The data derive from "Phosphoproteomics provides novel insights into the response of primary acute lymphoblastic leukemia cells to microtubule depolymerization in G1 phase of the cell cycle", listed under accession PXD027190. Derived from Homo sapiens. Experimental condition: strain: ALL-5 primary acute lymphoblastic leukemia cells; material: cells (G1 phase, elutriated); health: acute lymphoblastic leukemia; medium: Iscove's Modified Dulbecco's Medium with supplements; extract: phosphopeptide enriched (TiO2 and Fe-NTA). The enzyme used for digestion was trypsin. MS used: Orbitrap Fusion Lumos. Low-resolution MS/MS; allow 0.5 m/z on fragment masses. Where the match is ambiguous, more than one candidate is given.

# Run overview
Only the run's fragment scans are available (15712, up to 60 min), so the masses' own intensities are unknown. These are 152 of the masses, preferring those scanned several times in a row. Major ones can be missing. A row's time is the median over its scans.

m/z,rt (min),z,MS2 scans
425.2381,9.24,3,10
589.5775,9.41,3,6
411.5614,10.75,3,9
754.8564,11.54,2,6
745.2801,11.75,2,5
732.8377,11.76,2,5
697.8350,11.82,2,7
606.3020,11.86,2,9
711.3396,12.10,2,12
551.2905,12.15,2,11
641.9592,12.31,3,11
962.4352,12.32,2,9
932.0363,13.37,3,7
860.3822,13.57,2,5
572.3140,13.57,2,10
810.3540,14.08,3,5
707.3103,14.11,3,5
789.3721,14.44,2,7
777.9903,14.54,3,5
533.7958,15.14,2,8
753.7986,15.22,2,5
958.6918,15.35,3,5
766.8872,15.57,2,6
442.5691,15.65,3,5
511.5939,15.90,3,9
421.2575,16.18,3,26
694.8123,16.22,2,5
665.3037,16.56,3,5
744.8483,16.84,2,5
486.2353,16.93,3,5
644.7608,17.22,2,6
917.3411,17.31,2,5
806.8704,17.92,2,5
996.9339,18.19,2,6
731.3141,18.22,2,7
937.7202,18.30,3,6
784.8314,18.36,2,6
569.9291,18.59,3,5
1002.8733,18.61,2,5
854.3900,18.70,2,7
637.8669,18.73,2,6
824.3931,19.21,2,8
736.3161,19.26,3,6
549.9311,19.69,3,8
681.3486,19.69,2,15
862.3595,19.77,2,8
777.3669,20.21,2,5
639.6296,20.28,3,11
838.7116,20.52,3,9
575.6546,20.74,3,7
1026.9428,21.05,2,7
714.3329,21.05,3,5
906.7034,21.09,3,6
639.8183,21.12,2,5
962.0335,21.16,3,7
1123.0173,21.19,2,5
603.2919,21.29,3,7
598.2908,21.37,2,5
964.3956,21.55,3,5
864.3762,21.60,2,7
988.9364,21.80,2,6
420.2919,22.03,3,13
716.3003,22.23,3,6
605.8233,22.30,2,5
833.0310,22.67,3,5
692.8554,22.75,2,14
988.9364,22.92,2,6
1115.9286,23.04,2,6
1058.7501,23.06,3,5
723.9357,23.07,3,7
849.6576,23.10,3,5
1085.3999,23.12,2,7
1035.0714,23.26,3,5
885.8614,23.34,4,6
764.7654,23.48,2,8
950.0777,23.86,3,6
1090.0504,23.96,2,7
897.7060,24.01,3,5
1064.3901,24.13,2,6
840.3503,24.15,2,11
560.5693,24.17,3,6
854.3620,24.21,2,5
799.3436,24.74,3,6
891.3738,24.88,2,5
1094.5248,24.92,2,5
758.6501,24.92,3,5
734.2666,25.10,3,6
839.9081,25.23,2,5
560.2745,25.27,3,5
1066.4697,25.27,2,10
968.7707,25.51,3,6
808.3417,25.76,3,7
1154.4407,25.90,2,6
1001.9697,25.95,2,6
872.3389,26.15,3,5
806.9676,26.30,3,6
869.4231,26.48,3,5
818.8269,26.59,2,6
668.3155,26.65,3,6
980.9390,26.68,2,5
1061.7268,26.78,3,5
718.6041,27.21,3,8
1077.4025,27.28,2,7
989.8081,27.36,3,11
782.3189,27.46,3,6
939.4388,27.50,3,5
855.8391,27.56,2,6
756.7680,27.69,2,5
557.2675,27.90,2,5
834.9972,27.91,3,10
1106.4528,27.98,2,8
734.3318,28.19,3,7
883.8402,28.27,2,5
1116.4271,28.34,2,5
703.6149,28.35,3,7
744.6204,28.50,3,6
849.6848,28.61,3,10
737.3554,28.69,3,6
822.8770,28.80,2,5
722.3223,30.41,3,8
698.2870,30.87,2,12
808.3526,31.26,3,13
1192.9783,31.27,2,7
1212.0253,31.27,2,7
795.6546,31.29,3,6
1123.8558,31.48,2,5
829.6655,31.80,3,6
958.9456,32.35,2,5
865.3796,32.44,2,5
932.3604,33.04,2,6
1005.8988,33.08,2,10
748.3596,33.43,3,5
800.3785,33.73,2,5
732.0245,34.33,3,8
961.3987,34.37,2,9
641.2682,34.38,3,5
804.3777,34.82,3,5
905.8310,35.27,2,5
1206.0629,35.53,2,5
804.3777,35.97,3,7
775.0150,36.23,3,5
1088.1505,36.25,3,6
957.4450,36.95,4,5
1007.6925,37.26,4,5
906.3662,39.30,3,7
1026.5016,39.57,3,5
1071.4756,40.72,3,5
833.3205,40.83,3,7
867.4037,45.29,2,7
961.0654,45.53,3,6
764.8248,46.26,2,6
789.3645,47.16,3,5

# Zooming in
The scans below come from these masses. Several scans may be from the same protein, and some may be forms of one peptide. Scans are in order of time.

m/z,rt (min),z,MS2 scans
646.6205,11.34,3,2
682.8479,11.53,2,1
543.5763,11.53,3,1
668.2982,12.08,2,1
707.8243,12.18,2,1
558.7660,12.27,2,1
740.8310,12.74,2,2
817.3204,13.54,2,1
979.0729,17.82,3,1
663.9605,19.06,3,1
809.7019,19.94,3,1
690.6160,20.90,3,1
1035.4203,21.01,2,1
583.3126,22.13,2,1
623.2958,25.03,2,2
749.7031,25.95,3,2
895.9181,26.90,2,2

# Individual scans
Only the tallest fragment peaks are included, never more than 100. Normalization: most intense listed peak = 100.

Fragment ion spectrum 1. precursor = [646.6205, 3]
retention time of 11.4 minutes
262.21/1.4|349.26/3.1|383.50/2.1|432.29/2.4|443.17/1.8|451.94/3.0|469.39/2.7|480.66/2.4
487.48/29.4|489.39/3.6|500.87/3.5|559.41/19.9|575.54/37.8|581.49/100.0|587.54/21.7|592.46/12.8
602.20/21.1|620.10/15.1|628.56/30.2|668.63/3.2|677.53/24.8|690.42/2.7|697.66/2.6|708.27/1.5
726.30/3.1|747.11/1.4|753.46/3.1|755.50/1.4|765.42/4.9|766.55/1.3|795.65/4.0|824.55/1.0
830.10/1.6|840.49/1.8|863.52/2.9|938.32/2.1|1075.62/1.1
Rank 1: [+229.1629]-STS[+79.9663]PAGQHHS[+79.9663]PISSR (confidence 0.80); else [+229.1629]-S[+79.9663]TSPAGQHHS[+79.9663]PISSR (confidence 0.15)
The peaks do not settle the modification site.
Ion assignments (top candidate):
y2 +SR 262.21
y3 +S 349.26
y5 +PI 559.41
y6 +S[+79.9663] 726.30
y7 +H 863.52
y7^2 432.29
y8^2 +H 500.87
y12^2 677.53
b5 753.46
b8 +GQH 1075.62
b12^2 795.65
y7-H3PO4 765.42
y7-H3PO4^2 383.50
y11-H2O^2 620.10
b7-H3PO4 840.49
b8-H3PO4^2 489.39
b3-H3PO4 or b11-NH3^3 487.48
y7-H3PO4 13C 766.55

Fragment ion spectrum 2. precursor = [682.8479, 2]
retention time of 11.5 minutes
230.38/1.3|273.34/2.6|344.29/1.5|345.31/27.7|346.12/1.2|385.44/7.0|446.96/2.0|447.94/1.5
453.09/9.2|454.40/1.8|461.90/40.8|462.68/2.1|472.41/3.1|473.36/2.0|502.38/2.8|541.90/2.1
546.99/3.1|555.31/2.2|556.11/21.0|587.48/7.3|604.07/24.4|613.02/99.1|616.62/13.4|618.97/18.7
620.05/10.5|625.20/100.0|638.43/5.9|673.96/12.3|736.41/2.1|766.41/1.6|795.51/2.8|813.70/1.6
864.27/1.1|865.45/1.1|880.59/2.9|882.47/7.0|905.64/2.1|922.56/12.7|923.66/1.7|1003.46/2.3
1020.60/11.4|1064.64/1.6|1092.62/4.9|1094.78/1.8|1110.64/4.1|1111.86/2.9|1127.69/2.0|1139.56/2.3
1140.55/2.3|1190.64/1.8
Rank 1: [+229.1629]-DQRPSS[+79.9663]PIR (confidence 0.80); else [+229.1629]-DQRPS[+79.9663]SPIR (confidence 0.20)
The peaks do not settle the modification site.
Ion assignments (top candidate):
y3 +PIR 385.44
y6 +PSS[+79.9663] 736.41
y7^2 +R 446.96
y8 +Q 1020.60
b1 +[+229.1629]-D 345.31
b8 1190.64
y4-H3PO4 454.40
y6-H3PO4 638.43
y8-H3PO4 922.56
y8-NH3 1003.46
y8-H3PO4^2 461.90
b5-H2O 795.51
b6-H3PO4 882.47
b8-H3PO4 1092.62
b8-H3PO4^2 546.99
p-H2O^2 673.96
y8-H3PO4 13C 923.66

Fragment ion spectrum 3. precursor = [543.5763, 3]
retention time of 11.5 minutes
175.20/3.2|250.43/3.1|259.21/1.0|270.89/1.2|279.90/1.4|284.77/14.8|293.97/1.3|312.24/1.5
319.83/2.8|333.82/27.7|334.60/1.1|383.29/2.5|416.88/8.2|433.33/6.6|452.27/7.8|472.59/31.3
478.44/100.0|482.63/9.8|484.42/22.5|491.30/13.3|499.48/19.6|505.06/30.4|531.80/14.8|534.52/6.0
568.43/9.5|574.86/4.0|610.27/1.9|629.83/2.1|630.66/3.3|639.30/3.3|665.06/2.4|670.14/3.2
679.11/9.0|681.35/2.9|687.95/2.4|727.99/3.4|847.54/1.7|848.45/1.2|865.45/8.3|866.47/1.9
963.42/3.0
Rank 1: [+229.1629]-LRS[+79.9663]PSNDS[+79.9663]AHR (confidence 0.95)
Ion assignments:
y1 +R 175.20
y3 +AH 383.29
y8 963.42
b2 +[+229.1629]-LR 499.48
b2^2 250.43
b10^2 727.99
y4-H3PO4 452.27
y6-H3PO4 681.35
y8-H3PO4 865.45
y8-H3PO4^2 433.33
b3-H3PO4 568.43
b3-H3PO4^2 284.77
b5-H2O^2 416.88
b7-H3PO4^2 491.30
b8-H3PO4^2 574.86
b10-H3PO4^2 679.11
y8^2 or b6^2 482.63

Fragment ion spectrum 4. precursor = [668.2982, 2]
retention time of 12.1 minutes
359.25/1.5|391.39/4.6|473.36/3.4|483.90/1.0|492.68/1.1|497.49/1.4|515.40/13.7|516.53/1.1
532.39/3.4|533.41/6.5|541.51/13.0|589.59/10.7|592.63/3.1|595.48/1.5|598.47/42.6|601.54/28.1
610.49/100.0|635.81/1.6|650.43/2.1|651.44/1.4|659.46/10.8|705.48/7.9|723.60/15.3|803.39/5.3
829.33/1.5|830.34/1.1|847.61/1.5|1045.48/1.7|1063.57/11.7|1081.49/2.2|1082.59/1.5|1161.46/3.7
Rank 1: [+229.1629]-SGS[+79.9663]FDSRDR (confidence 0.50); else [+229.1629]-S[+79.9663]GSFDSRDR (confidence 0.35)
The peaks do not settle the modification site.
Ion assignments (top candidate):
y4 533.41
b3 +[+229.1629]-SGS[+79.9663] 541.51
b5 +FD 803.39
b8 +SRD 1161.46
y4-H2O 515.40
b5-H3PO4 705.48
b8-H3PO4 1063.57
b8-H3PO4^2 532.39
p-H2O^2 659.46
y4-H2O 13C 516.53

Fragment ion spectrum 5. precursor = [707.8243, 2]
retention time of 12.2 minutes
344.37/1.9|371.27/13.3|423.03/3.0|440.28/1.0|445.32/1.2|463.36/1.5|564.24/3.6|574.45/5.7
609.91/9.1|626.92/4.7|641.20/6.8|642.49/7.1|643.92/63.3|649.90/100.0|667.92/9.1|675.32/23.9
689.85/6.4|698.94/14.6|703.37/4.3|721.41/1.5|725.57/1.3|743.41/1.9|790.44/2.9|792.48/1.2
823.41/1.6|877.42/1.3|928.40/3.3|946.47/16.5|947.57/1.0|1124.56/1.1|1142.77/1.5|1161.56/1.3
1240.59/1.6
Rank 1: [+229.1629]-NTEESSS[+79.9663]PVR (confidence 0.98)
Ion assignments:
y3 +PVR 371.27
b2 +[+229.1629]-NT 445.32
b3 +E 574.45
b4 +E 703.37
b5 +S 790.44
b6 +S 877.42
b9 +S[+79.9663]PV 1240.59
y4-H3PO4 440.28
y7-H3PO4 743.41
y7-H2O 823.41
b7-H3PO4 946.47
a4 675.32
p-H2O^2 698.94
b7-H3PO4 13C 947.57

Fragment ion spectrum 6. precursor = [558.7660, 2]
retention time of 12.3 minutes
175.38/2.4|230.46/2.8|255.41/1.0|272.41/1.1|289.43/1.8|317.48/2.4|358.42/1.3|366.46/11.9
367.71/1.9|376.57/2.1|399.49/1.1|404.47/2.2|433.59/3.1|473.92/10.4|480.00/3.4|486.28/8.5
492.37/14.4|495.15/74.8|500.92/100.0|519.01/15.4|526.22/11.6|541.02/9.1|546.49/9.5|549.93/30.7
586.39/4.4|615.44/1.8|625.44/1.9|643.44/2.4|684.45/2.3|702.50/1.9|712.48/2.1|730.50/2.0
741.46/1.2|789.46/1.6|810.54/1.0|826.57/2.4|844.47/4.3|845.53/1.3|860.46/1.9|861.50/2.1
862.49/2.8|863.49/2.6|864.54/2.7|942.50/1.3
Rank 1: [+229.1629]-SSS[+79.9663]LGSNR (confidence 0.90); else [+229.1629]-SS[+79.9663]SLGSNR (confidence 0.05)
The peaks do not settle the modification site.
Ion assignments (top candidate):
y1 +R 175.38
y4 +GSN 433.59
y5 +L 546.49
b1 +[+229.1629]-S 317.48
b2 +S 404.47
b4 +S[+79.9663]L 684.45
y6-H3PO4 615.44
y7-H3PO4 702.50
b4-H3PO4 586.39
b5-H3PO4 643.44
b6-H3PO4 730.50
b7-H3PO4 844.47
p-H2O^2 549.93
b7-H3PO4 13C 845.53

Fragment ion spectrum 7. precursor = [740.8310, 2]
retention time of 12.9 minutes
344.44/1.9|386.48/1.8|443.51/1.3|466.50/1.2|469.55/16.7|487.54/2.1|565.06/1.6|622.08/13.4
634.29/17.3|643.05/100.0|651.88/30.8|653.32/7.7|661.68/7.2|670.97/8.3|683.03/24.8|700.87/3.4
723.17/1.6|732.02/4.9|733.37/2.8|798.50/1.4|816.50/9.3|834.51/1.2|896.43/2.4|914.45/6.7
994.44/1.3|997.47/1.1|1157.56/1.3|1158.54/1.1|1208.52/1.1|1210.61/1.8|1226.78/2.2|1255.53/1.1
Rank 1: [+229.1629]-RT[+79.9663]PS[+79.9663]PSYQR (confidence 0.50); else [+229.1629]-RTPS[+79.9663]PS[+79.9663]YQR (confidence 0.20); else [+229.1629]-RT[+79.9663]PSPS[+79.9663]YQR (confidence 0.15); else something else (confidence 0.15)
The peaks do not settle the modification site.
Ion assignments (top candidate):
y7 914.45
y7-H3PO4 816.50
y7-H2O 896.43
b2-H3PO4 469.55
b4-H3PO4 733.37
b8-H3PO4 1208.52
p-H2O^2 732.02

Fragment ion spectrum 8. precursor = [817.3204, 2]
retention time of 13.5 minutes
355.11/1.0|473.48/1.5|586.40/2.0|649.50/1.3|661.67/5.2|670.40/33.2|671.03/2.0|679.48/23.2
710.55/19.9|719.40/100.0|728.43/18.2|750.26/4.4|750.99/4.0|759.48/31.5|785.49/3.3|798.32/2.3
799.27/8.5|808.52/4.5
Rank 1: [+229.1629]-S[+79.9663]SSLGS[+79.9663]NRS[+79.9663]NR (confidence 0.15); else [+229.1629]-SS[+79.9663]SLGS[+79.9663]NRS[+79.9663]NR (confidence 0.15); else [+229.1629]-SSS[+79.9663]LGS[+79.9663]NRS[+79.9663]NR (confidence 0.15); else something else (confidence 0.55)
The peaks do not settle the modification site.
Ion assignments (top candidate):
b3-H3PO4 473.48
b4-H3PO4 586.40
p-H2O^2 808.52

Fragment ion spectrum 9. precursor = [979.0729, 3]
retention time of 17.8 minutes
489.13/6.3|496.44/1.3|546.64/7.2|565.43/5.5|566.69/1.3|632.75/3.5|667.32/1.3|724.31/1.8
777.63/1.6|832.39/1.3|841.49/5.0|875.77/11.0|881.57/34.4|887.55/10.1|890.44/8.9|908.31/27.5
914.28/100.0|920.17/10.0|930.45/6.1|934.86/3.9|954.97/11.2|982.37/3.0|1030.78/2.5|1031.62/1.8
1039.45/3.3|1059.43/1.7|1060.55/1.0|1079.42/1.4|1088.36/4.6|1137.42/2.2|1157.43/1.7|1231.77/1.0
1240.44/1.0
Rank 1: [+229.1629]-EHS[+79.9663]PDS[+79.9663]DAYNS[+79.9663]GDDK[+229.1629]NEK[+229.1629] (confidence 0.75); else [+229.1629]-EHS[+79.9663]PDS[+79.9663]DAY[+79.9663]NSGDDK[+229.1629]NEK[+229.1629] (confidence 0.15); else [+229.1629]-EHS[+79.9663]PDSDAY[+79.9663]NS[+79.9663]GDDK[+229.1629]NEK[+229.1629] (confidence 0.05)
The peaks do not settle the modification site.
Ion assignments (top candidate):
y4^2 489.13
y5^2 +D 546.64
y13^2 1030.78
y15^2 +PD 1137.42
y13-H3PO4^2 982.37
y14-H3PO4^2 1039.45
b3-H3PO4 565.43
b7-H3PO4 1059.43
b7-H3PO4 13C 1060.55

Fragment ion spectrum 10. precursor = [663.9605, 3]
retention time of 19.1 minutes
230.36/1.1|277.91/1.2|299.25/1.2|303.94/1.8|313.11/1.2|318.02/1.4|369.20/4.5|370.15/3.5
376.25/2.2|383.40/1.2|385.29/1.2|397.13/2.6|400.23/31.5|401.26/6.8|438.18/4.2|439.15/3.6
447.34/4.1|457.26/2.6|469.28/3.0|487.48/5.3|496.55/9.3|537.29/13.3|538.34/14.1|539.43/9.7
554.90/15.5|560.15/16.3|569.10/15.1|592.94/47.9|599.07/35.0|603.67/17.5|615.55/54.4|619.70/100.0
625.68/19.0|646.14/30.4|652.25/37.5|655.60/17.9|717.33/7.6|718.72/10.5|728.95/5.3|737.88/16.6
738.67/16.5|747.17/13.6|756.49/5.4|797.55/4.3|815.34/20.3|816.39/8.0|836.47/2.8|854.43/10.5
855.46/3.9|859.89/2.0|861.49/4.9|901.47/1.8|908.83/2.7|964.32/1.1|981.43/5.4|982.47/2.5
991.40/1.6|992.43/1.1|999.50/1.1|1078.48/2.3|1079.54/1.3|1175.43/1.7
Rank 1: [+229.1629]-S[+79.9663]ASPYPSHSLSS[+79.9663]PQR (confidence 0.40); else [+229.1629]-S[+79.9663]ASPYPSHSLS[+79.9663]SPQR (confidence 0.20); else [+229.1629]-SAS[+79.9663]PYPSHSLSS[+79.9663]PQR (confidence 0.15); else [+229.1629]-SAS[+79.9663]PYPSHSLS[+79.9663]SPQR (confidence 0.10); else something else (confidence 0.15)
The peaks do not settle the modification site.
Ion assignments (top candidate):
y3 +PQR 400.23
y7 854.43
y8 +H 991.40
y8^2 496.55
y9 +S 1078.48
y12^2 +PYP 718.72
y14^2 +AS 797.55
b1 +[+229.1629]-S[+79.9663] 397.13
b4 +ASP 652.25
b5 +Y 815.34
b7 +PS 999.50
b8^2 +H 569.10
b14^2 908.83
y4-H3PO4 469.28
y7-H3PO4 756.49
y8-H3PO4^2 447.34
b3-H3PO4 457.26
b3-H2O 537.29
b5-H3PO4 717.33
b7-H3PO4 901.47
b7-H2O 981.43
b10-H3PO4^2 619.70
b12-H3PO4^2 747.17
a1 369.20
y3 13C 401.26
b5 13C 816.39
y7 13C 855.46
b7-H2O 13C 982.47
y8 13C 992.43
y9 13C 1079.54

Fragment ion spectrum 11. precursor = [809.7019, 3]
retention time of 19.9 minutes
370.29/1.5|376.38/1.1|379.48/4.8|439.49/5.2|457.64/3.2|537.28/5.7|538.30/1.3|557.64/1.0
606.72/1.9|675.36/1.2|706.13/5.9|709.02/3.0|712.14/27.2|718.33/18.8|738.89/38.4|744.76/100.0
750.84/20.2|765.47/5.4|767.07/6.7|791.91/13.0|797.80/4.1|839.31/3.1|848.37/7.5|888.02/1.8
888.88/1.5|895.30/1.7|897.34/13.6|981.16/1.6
Rank 1: [+229.1629]-S[+79.9663]AS[+79.9663]PYPSHSLSS[+79.9663]PQRK[+229.1629] (confidence 0.75); else [+229.1629]-S[+79.9663]AS[+79.9663]PYPSHSLS[+79.9663]SPQRK[+229.1629] (confidence 0.15); else [+229.1629]-S[+79.9663]AS[+79.9663]PYPSHS[+79.9663]LSSPQRK[+229.1629] (confidence 0.05)
The peaks do not settle the modification site.
Ion assignments (top candidate):
y4^2 379.48
y10^2 718.33
y11^2 +P 767.07
y13^2 +PY 897.34
b10^2 709.02
y6-H3PO4^2 457.64
b2-H3PO4 370.29
b3-H3PO4 537.28
b3-H3PO4 13C 538.30

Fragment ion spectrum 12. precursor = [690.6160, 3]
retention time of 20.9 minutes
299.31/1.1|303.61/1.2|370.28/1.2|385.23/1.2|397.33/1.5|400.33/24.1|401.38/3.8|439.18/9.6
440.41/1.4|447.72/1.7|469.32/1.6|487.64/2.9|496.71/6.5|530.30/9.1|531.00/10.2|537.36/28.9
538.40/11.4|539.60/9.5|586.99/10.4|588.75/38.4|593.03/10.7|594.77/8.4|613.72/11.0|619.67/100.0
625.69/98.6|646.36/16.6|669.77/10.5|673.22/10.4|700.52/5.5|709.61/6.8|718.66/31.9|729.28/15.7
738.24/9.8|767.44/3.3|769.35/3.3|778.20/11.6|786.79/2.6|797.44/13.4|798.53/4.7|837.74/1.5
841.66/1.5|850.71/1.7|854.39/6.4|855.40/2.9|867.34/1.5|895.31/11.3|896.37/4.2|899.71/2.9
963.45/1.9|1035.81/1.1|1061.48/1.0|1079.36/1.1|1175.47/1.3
Rank 1: [+229.1629]-S[+79.9663]AS[+79.9663]PYPSHSLSS[+79.9663]PQR (confidence 0.75); else [+229.1629]-S[+79.9663]AS[+79.9663]PYPSHSLS[+79.9663]SPQR (confidence 0.15); else [+229.1629]-S[+79.9663]AS[+79.9663]PYPSHS[+79.9663]LSSPQR (confidence 0.05)
The peaks do not settle the modification site.
Ion assignments (top candidate):
y3 +PQR 400.33
y6 +LSS[+79.9663] 767.44
y7 +S 854.39
y10^2 +PSH 588.75
y11^2 +Y 669.77
y12^2 +P 718.66
b5 895.31
b7 +PS 1079.36
y4-H3PO4 469.32
b3-H3PO4 537.36
b5-H3PO4 797.44
b12-H3PO4^2 786.79
b14-H3PO4^2 899.71
y3 13C 401.38
b3-H3PO4 13C 538.40
b5-H3PO4 13C 798.53
y7 13C 855.40
b5 13C 896.37

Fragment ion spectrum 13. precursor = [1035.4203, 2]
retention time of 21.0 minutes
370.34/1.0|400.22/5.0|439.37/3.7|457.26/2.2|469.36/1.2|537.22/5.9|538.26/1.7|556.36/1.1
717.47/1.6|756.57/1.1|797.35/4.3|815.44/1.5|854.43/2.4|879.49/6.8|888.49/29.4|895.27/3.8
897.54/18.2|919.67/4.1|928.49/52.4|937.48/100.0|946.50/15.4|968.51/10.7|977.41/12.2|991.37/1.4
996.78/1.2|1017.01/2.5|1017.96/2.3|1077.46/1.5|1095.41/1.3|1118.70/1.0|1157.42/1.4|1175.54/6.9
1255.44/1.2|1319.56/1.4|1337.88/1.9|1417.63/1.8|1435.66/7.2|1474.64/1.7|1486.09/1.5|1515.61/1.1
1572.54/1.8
Rank 1: [+229.1629]-S[+79.9663]AS[+79.9663]PYPSHSLSS[+79.9663]PQR (confidence 0.70); else [+229.1629]-S[+79.9663]AS[+79.9663]PYPSHSLS[+79.9663]SPQR (confidence 0.05); else something else (confidence 0.25)
The peaks do not settle the modification site.
Ion assignments (top candidate):
y3 +PQR 400.22
y7 854.43
y10 +PSH 1175.54
y12 +PY 1435.66
b5 895.27
y4-H3PO4 469.36
y5-H3PO4 556.36
y10-H3PO4 1077.46
y12-H2O 1417.63
b2-H3PO4 370.34
b3-H3PO4 537.22
b5-H3PO4 797.35
b3-H3PO4 13C 538.26

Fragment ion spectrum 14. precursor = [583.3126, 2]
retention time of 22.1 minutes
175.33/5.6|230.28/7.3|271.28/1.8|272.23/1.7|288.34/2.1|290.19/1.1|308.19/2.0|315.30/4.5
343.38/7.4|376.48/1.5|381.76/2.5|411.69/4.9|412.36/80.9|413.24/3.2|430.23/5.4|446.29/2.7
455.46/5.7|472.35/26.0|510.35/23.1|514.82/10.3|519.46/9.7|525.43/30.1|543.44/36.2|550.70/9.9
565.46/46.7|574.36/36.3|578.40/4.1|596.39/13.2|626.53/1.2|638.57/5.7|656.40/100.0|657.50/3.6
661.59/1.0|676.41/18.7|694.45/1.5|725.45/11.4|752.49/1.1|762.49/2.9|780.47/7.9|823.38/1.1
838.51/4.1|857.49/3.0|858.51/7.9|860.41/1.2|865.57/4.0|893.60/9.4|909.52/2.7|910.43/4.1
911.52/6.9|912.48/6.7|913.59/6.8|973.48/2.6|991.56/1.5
Rank 1: [+229.1629]-LS[+79.9663]PSPSLR (confidence 0.98)
Ion assignments:
y1 +R 175.33
y2 +L 288.34
y4 +PS 472.35
y6 +PS 656.40
b1 +[+229.1629]-L 343.38
b2 +S[+79.9663] 510.35
b4 +PS 694.45
b7 +PSL 991.56
y6-H2O 638.57
y7-H3PO4 725.45
b2-H3PO4 412.36
b4-H3PO4 596.39
b4-H2O 676.41
b6-H3PO4 780.47
b7-H3PO4 893.60
b7-H2O 973.48
a1 315.30
p-H2O^2 574.36
b2-H3PO4 13C 413.24
y6 13C 657.50

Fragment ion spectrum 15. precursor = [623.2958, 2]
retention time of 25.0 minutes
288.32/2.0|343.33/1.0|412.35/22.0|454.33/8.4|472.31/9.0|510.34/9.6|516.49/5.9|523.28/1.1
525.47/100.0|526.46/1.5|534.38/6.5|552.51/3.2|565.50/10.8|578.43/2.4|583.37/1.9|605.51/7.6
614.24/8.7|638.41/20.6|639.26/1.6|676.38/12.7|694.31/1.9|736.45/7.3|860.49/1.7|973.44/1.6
Against scan 14, the neutral mass is about 79.97 Da heavier. The peaks in common include that scan's b1, b2, y2 and y4. Shifted by that mass: scan 14's y6 to 736.45.
Rank 1: [+229.1629]-LS[+79.9663]PS[+79.9663]PSLR (confidence 0.60); else [+229.1629]-LS[+79.9663]PSPS[+79.9663]LR (confidence 0.35)
The peaks do not settle the modification site.
Ion assignments (top candidate):
y2 +LR 288.32
y4 +PS 472.31
y6 +PS[+79.9663] 736.45
b1 +[+229.1629]-L 343.33
b2 +S[+79.9663] 510.34
y4-H2O 454.33
y6-H3PO4 638.41
b2-H3PO4 412.35
b4-H3PO4 676.38
b6-H3PO4 860.49
p-H2O^2 614.24

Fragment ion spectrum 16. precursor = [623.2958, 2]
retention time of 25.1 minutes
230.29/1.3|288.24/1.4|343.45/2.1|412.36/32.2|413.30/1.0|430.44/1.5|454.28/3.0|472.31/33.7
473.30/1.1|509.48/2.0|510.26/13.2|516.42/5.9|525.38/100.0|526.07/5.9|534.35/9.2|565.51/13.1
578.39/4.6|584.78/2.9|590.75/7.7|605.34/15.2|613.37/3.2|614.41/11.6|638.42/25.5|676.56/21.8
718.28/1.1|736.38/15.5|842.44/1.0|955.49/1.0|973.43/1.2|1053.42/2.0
Relative to scan 14, this peptide measures about 79.97 Da heavier. The peaks in common include that scan's b1, b2, y2 and y4. Shifted by that mass: that scan's y6 to 736.38.
Rank 1: [+229.1629]-LS[+79.9663]PS[+79.9663]PSLR (confidence 0.95)
Ion assignments:
y2 +LR 288.24
y4 +PS 472.31
y6 +PS[+79.9663] 736.38
b1 +[+229.1629]-L 343.45
b2 +S[+79.9663] 510.26
y4-H2O 454.28
y6-H3PO4 638.42
b2-H3PO4 412.36
b3-H3PO4 509.48
b7-H3PO4 973.43
b7-H2O 1053.42
p-H2O^2 614.41
b2-H3PO4 13C 413.30
y4 13C 473.30

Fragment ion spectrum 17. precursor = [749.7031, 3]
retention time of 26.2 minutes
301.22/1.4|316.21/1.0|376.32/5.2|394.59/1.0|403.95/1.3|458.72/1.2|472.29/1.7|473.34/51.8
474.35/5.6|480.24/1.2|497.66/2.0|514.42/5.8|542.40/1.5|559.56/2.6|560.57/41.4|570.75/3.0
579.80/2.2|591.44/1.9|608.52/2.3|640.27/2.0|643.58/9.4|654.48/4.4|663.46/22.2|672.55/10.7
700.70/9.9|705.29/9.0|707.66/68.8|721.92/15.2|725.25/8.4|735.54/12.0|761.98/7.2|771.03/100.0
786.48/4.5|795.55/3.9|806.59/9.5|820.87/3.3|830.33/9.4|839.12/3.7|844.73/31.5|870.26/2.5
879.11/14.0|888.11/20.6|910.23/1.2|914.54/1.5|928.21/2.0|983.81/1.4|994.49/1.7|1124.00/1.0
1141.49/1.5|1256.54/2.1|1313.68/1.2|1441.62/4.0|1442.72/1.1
Rank 1: [+229.1629]-GNIET[+79.9663]TSEDGQVFSPK[+229.1629] (confidence 0.45); else [+229.1629]-GNIETTS[+79.9663]EDGQVFSPK[+229.1629] (confidence 0.35); else [+229.1629]-GNIETT[+79.9663]SEDGQVFSPK[+229.1629] (confidence 0.20)
The peaks do not settle the modification site.
Ion assignments (top candidate):
y1 +K[+229.1629] 376.32
y2 +P 473.34
y3 +S 560.57
y4 +F 707.66
y5 +V 806.59
b3 +[+229.1629]-GNI 514.42
b4 +E 643.58
b9 1256.54
b10 +G 1313.68
b11 +Q 1441.62
b12^2 +V 771.03
b13^2 +F 844.73
b14^2 +S 888.11
b7-H3PO4 914.54
b9-H3PO4^2 579.80
b10-H3PO4^2 608.52
b11-H3PO4^2 672.55
b12-H2O^2 761.98
b13-H3PO4^2 795.55
b14-H3PO4^2 839.12
b14-H2O^2 879.11
y2 13C 474.35

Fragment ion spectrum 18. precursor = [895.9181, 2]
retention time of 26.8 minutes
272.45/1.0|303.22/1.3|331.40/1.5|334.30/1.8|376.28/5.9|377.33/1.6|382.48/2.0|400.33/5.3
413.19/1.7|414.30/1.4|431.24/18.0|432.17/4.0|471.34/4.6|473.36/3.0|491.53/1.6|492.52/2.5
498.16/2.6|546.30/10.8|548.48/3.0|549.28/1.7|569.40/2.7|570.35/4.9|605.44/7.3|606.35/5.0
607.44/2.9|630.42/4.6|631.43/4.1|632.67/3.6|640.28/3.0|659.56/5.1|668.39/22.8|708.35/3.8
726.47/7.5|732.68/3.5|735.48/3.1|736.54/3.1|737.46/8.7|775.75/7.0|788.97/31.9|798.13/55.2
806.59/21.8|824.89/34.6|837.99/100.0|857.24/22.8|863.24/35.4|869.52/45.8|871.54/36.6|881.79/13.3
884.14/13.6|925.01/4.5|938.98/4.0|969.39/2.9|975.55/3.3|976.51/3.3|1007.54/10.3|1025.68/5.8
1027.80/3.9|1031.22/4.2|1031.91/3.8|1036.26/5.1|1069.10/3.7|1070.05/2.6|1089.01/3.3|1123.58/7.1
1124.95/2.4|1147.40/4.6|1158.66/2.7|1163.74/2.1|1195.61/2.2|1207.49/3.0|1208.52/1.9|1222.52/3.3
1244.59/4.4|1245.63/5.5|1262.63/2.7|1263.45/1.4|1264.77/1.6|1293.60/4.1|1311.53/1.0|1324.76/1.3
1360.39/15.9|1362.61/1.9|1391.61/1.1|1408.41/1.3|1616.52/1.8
Rank 1: [+229.1629]-TS[+79.9663]AVSS[+79.9663]PLLDQQR (confidence 0.90); else [+229.1629]-TS[+79.9663]AVS[+79.9663]SPLLDQQR (confidence 0.05)
The peaks do not settle the modification site.
Ion assignments (top candidate):
y3 +QQR 431.24
y4 +D 546.30
y7 +PLL 869.52
y9 +SS[+79.9663] 1123.58
y10 +V 1222.52
y11 +A 1293.60
b2 +[+229.1629]-TS[+79.9663] 498.16
b3 +A 569.40
b4 +V 668.39
b9 1245.63
y9-H3PO4 1025.68
y11-H3PO4 1195.61
y12-H3PO4 1362.61
b2-H3PO4 400.33
b3-H3PO4 471.34
b4-H3PO4 570.35
b5-H2O 737.46
b10-H3PO4 1262.63
a4 640.28
y3 13C 432.17
b10-H3PO4 13C 1263.45

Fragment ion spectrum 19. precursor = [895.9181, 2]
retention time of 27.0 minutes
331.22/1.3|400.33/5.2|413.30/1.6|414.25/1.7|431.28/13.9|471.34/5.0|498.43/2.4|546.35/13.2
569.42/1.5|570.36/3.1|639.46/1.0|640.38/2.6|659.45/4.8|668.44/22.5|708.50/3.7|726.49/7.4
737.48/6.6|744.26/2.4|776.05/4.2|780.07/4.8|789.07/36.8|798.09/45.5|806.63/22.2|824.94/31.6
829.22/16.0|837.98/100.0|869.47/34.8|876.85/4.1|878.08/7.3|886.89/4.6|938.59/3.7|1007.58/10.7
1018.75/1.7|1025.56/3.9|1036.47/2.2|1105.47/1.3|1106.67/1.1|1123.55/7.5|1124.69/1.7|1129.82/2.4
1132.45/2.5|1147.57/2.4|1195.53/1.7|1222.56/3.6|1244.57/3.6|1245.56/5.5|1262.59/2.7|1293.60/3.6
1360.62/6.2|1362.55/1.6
Same precursor as scan 18 and at about the same time. The peaks in common include scan 18's b4, b9, y3, y4, y7, y9, y10 and y11.
Rank 1: [+229.1629]-TS[+79.9663]AVSS[+79.9663]PLLDQQR (confidence 0.95)
Ion assignments:
y3 +QQR 431.28
y4 +D 546.35
y5 +L 659.45
y7 +PL 869.47
y8 +S[+79.9663] 1036.47
y9 +S 1123.55
y10 +V 1222.56
y11 +A 1293.60
b1 +[+229.1629]-T 331.22
b4 +S[+79.9663]AV 668.44
b8 1132.45
b9 +L 1245.56
b10 +D 1360.62
y3-H2O 413.30
y3-NH3 414.25
y8-H3PO4 938.59
y9-H3PO4 1025.56
y10-H3PO4 1124.69
b2-H3PO4 400.33
b3-H3PO4 471.34
b4-H3PO4 570.36
b5-H2O 737.48
b9-H3PO4 1147.57
b10-H3PO4 1262.59
a4 640.38
p-H2O^2 886.89

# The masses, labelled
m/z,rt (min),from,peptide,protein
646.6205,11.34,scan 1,[+229.1629]-STS[+79.9663]PAGQHHS[+79.9663]PISSR (site uncertain),ZC3H13
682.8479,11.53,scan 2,[+229.1629]-DQRPSS[+79.9663]PIR (site uncertain),ZC3H13
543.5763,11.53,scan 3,[+229.1629]-LRS[+79.9663]PSNDS[+79.9663]AHR,ZC3H13
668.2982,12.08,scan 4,[+229.1629]-SGS[+79.9663]FDSRDR (site uncertain),ZC3H13
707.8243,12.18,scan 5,[+229.1629]-NTEESSS[+79.9663]PVR,ZC3H13
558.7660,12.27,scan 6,[+229.1629]-SSS[+79.9663]LGSNR (site uncertain),ZC3H13
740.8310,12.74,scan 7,[+229.1629]-RT[+79.9663]PS[+79.9663]PSYQR (site uncertain),ZC3H13
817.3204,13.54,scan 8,[+229.1629]-S[+79.9663]SSLGS[+79.9663]NRS[+79.9663]NR (only a guess),"ZC3H13, if the peptide is right"
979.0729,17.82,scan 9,[+229.1629]-EHS[+79.9663]PDS[+79.9663]DAYNS[+79.9663]GDDK[+229.1629]NEK[+229.1629] (site uncertain),ZC3H13
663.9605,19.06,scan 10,[+229.1629]-S[+79.9663]ASPYPSHSLSS[+79.9663]PQR (site uncertain),ZC3H13
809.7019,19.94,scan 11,[+229.1629]-S[+79.9663]AS[+79.9663]PYPSHSLSS[+79.9663]PQRK[+229.1629] (site uncertain),ZC3H13
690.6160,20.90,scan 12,[+229.1629]-S[+79.9663]AS[+79.9663]PYPSHSLSS[+79.9663]PQR (site uncertain),ZC3H13
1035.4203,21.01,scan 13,[+229.1629]-S[+79.9663]AS[+79.9663]PYPSHSLSS[+79.9663]PQR (uncertain),"ZC3H13, if the peptide is right"
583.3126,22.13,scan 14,[+229.1629]-LS[+79.9663]PSPSLR,ZC3H13
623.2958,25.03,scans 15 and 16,[+229.1629]-LS[+79.9663]PS[+79.9663]PSLR,ZC3H13
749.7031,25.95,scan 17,[+229.1629]-GNIET[+79.9663]TSEDGQVFSPK[+229.1629] (site uncertain),ZC3H13
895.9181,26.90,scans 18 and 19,[+229.1629]-TS[+79.9663]AVSS[+79.9663]PLLDQQR,ZC3H13

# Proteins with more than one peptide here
- Scans 1, 2, 3, 4, 5, 6, 7, 9, 10, 11, 12, 14, 15, 16, 17, 18 and 19: 13 peptides of Zinc finger CCCH domain-containing protein 13 (ZC3H13, Q5T200). These scans cover residues 104-113, 206-213, 237-249, 316-330, 353-361, 370-385, 638-646, 843-860, 980-995, 1189-1196, 1206-1216 and 1290-1298 of its 1668 residues. Scans 8 and 13 may belong here too.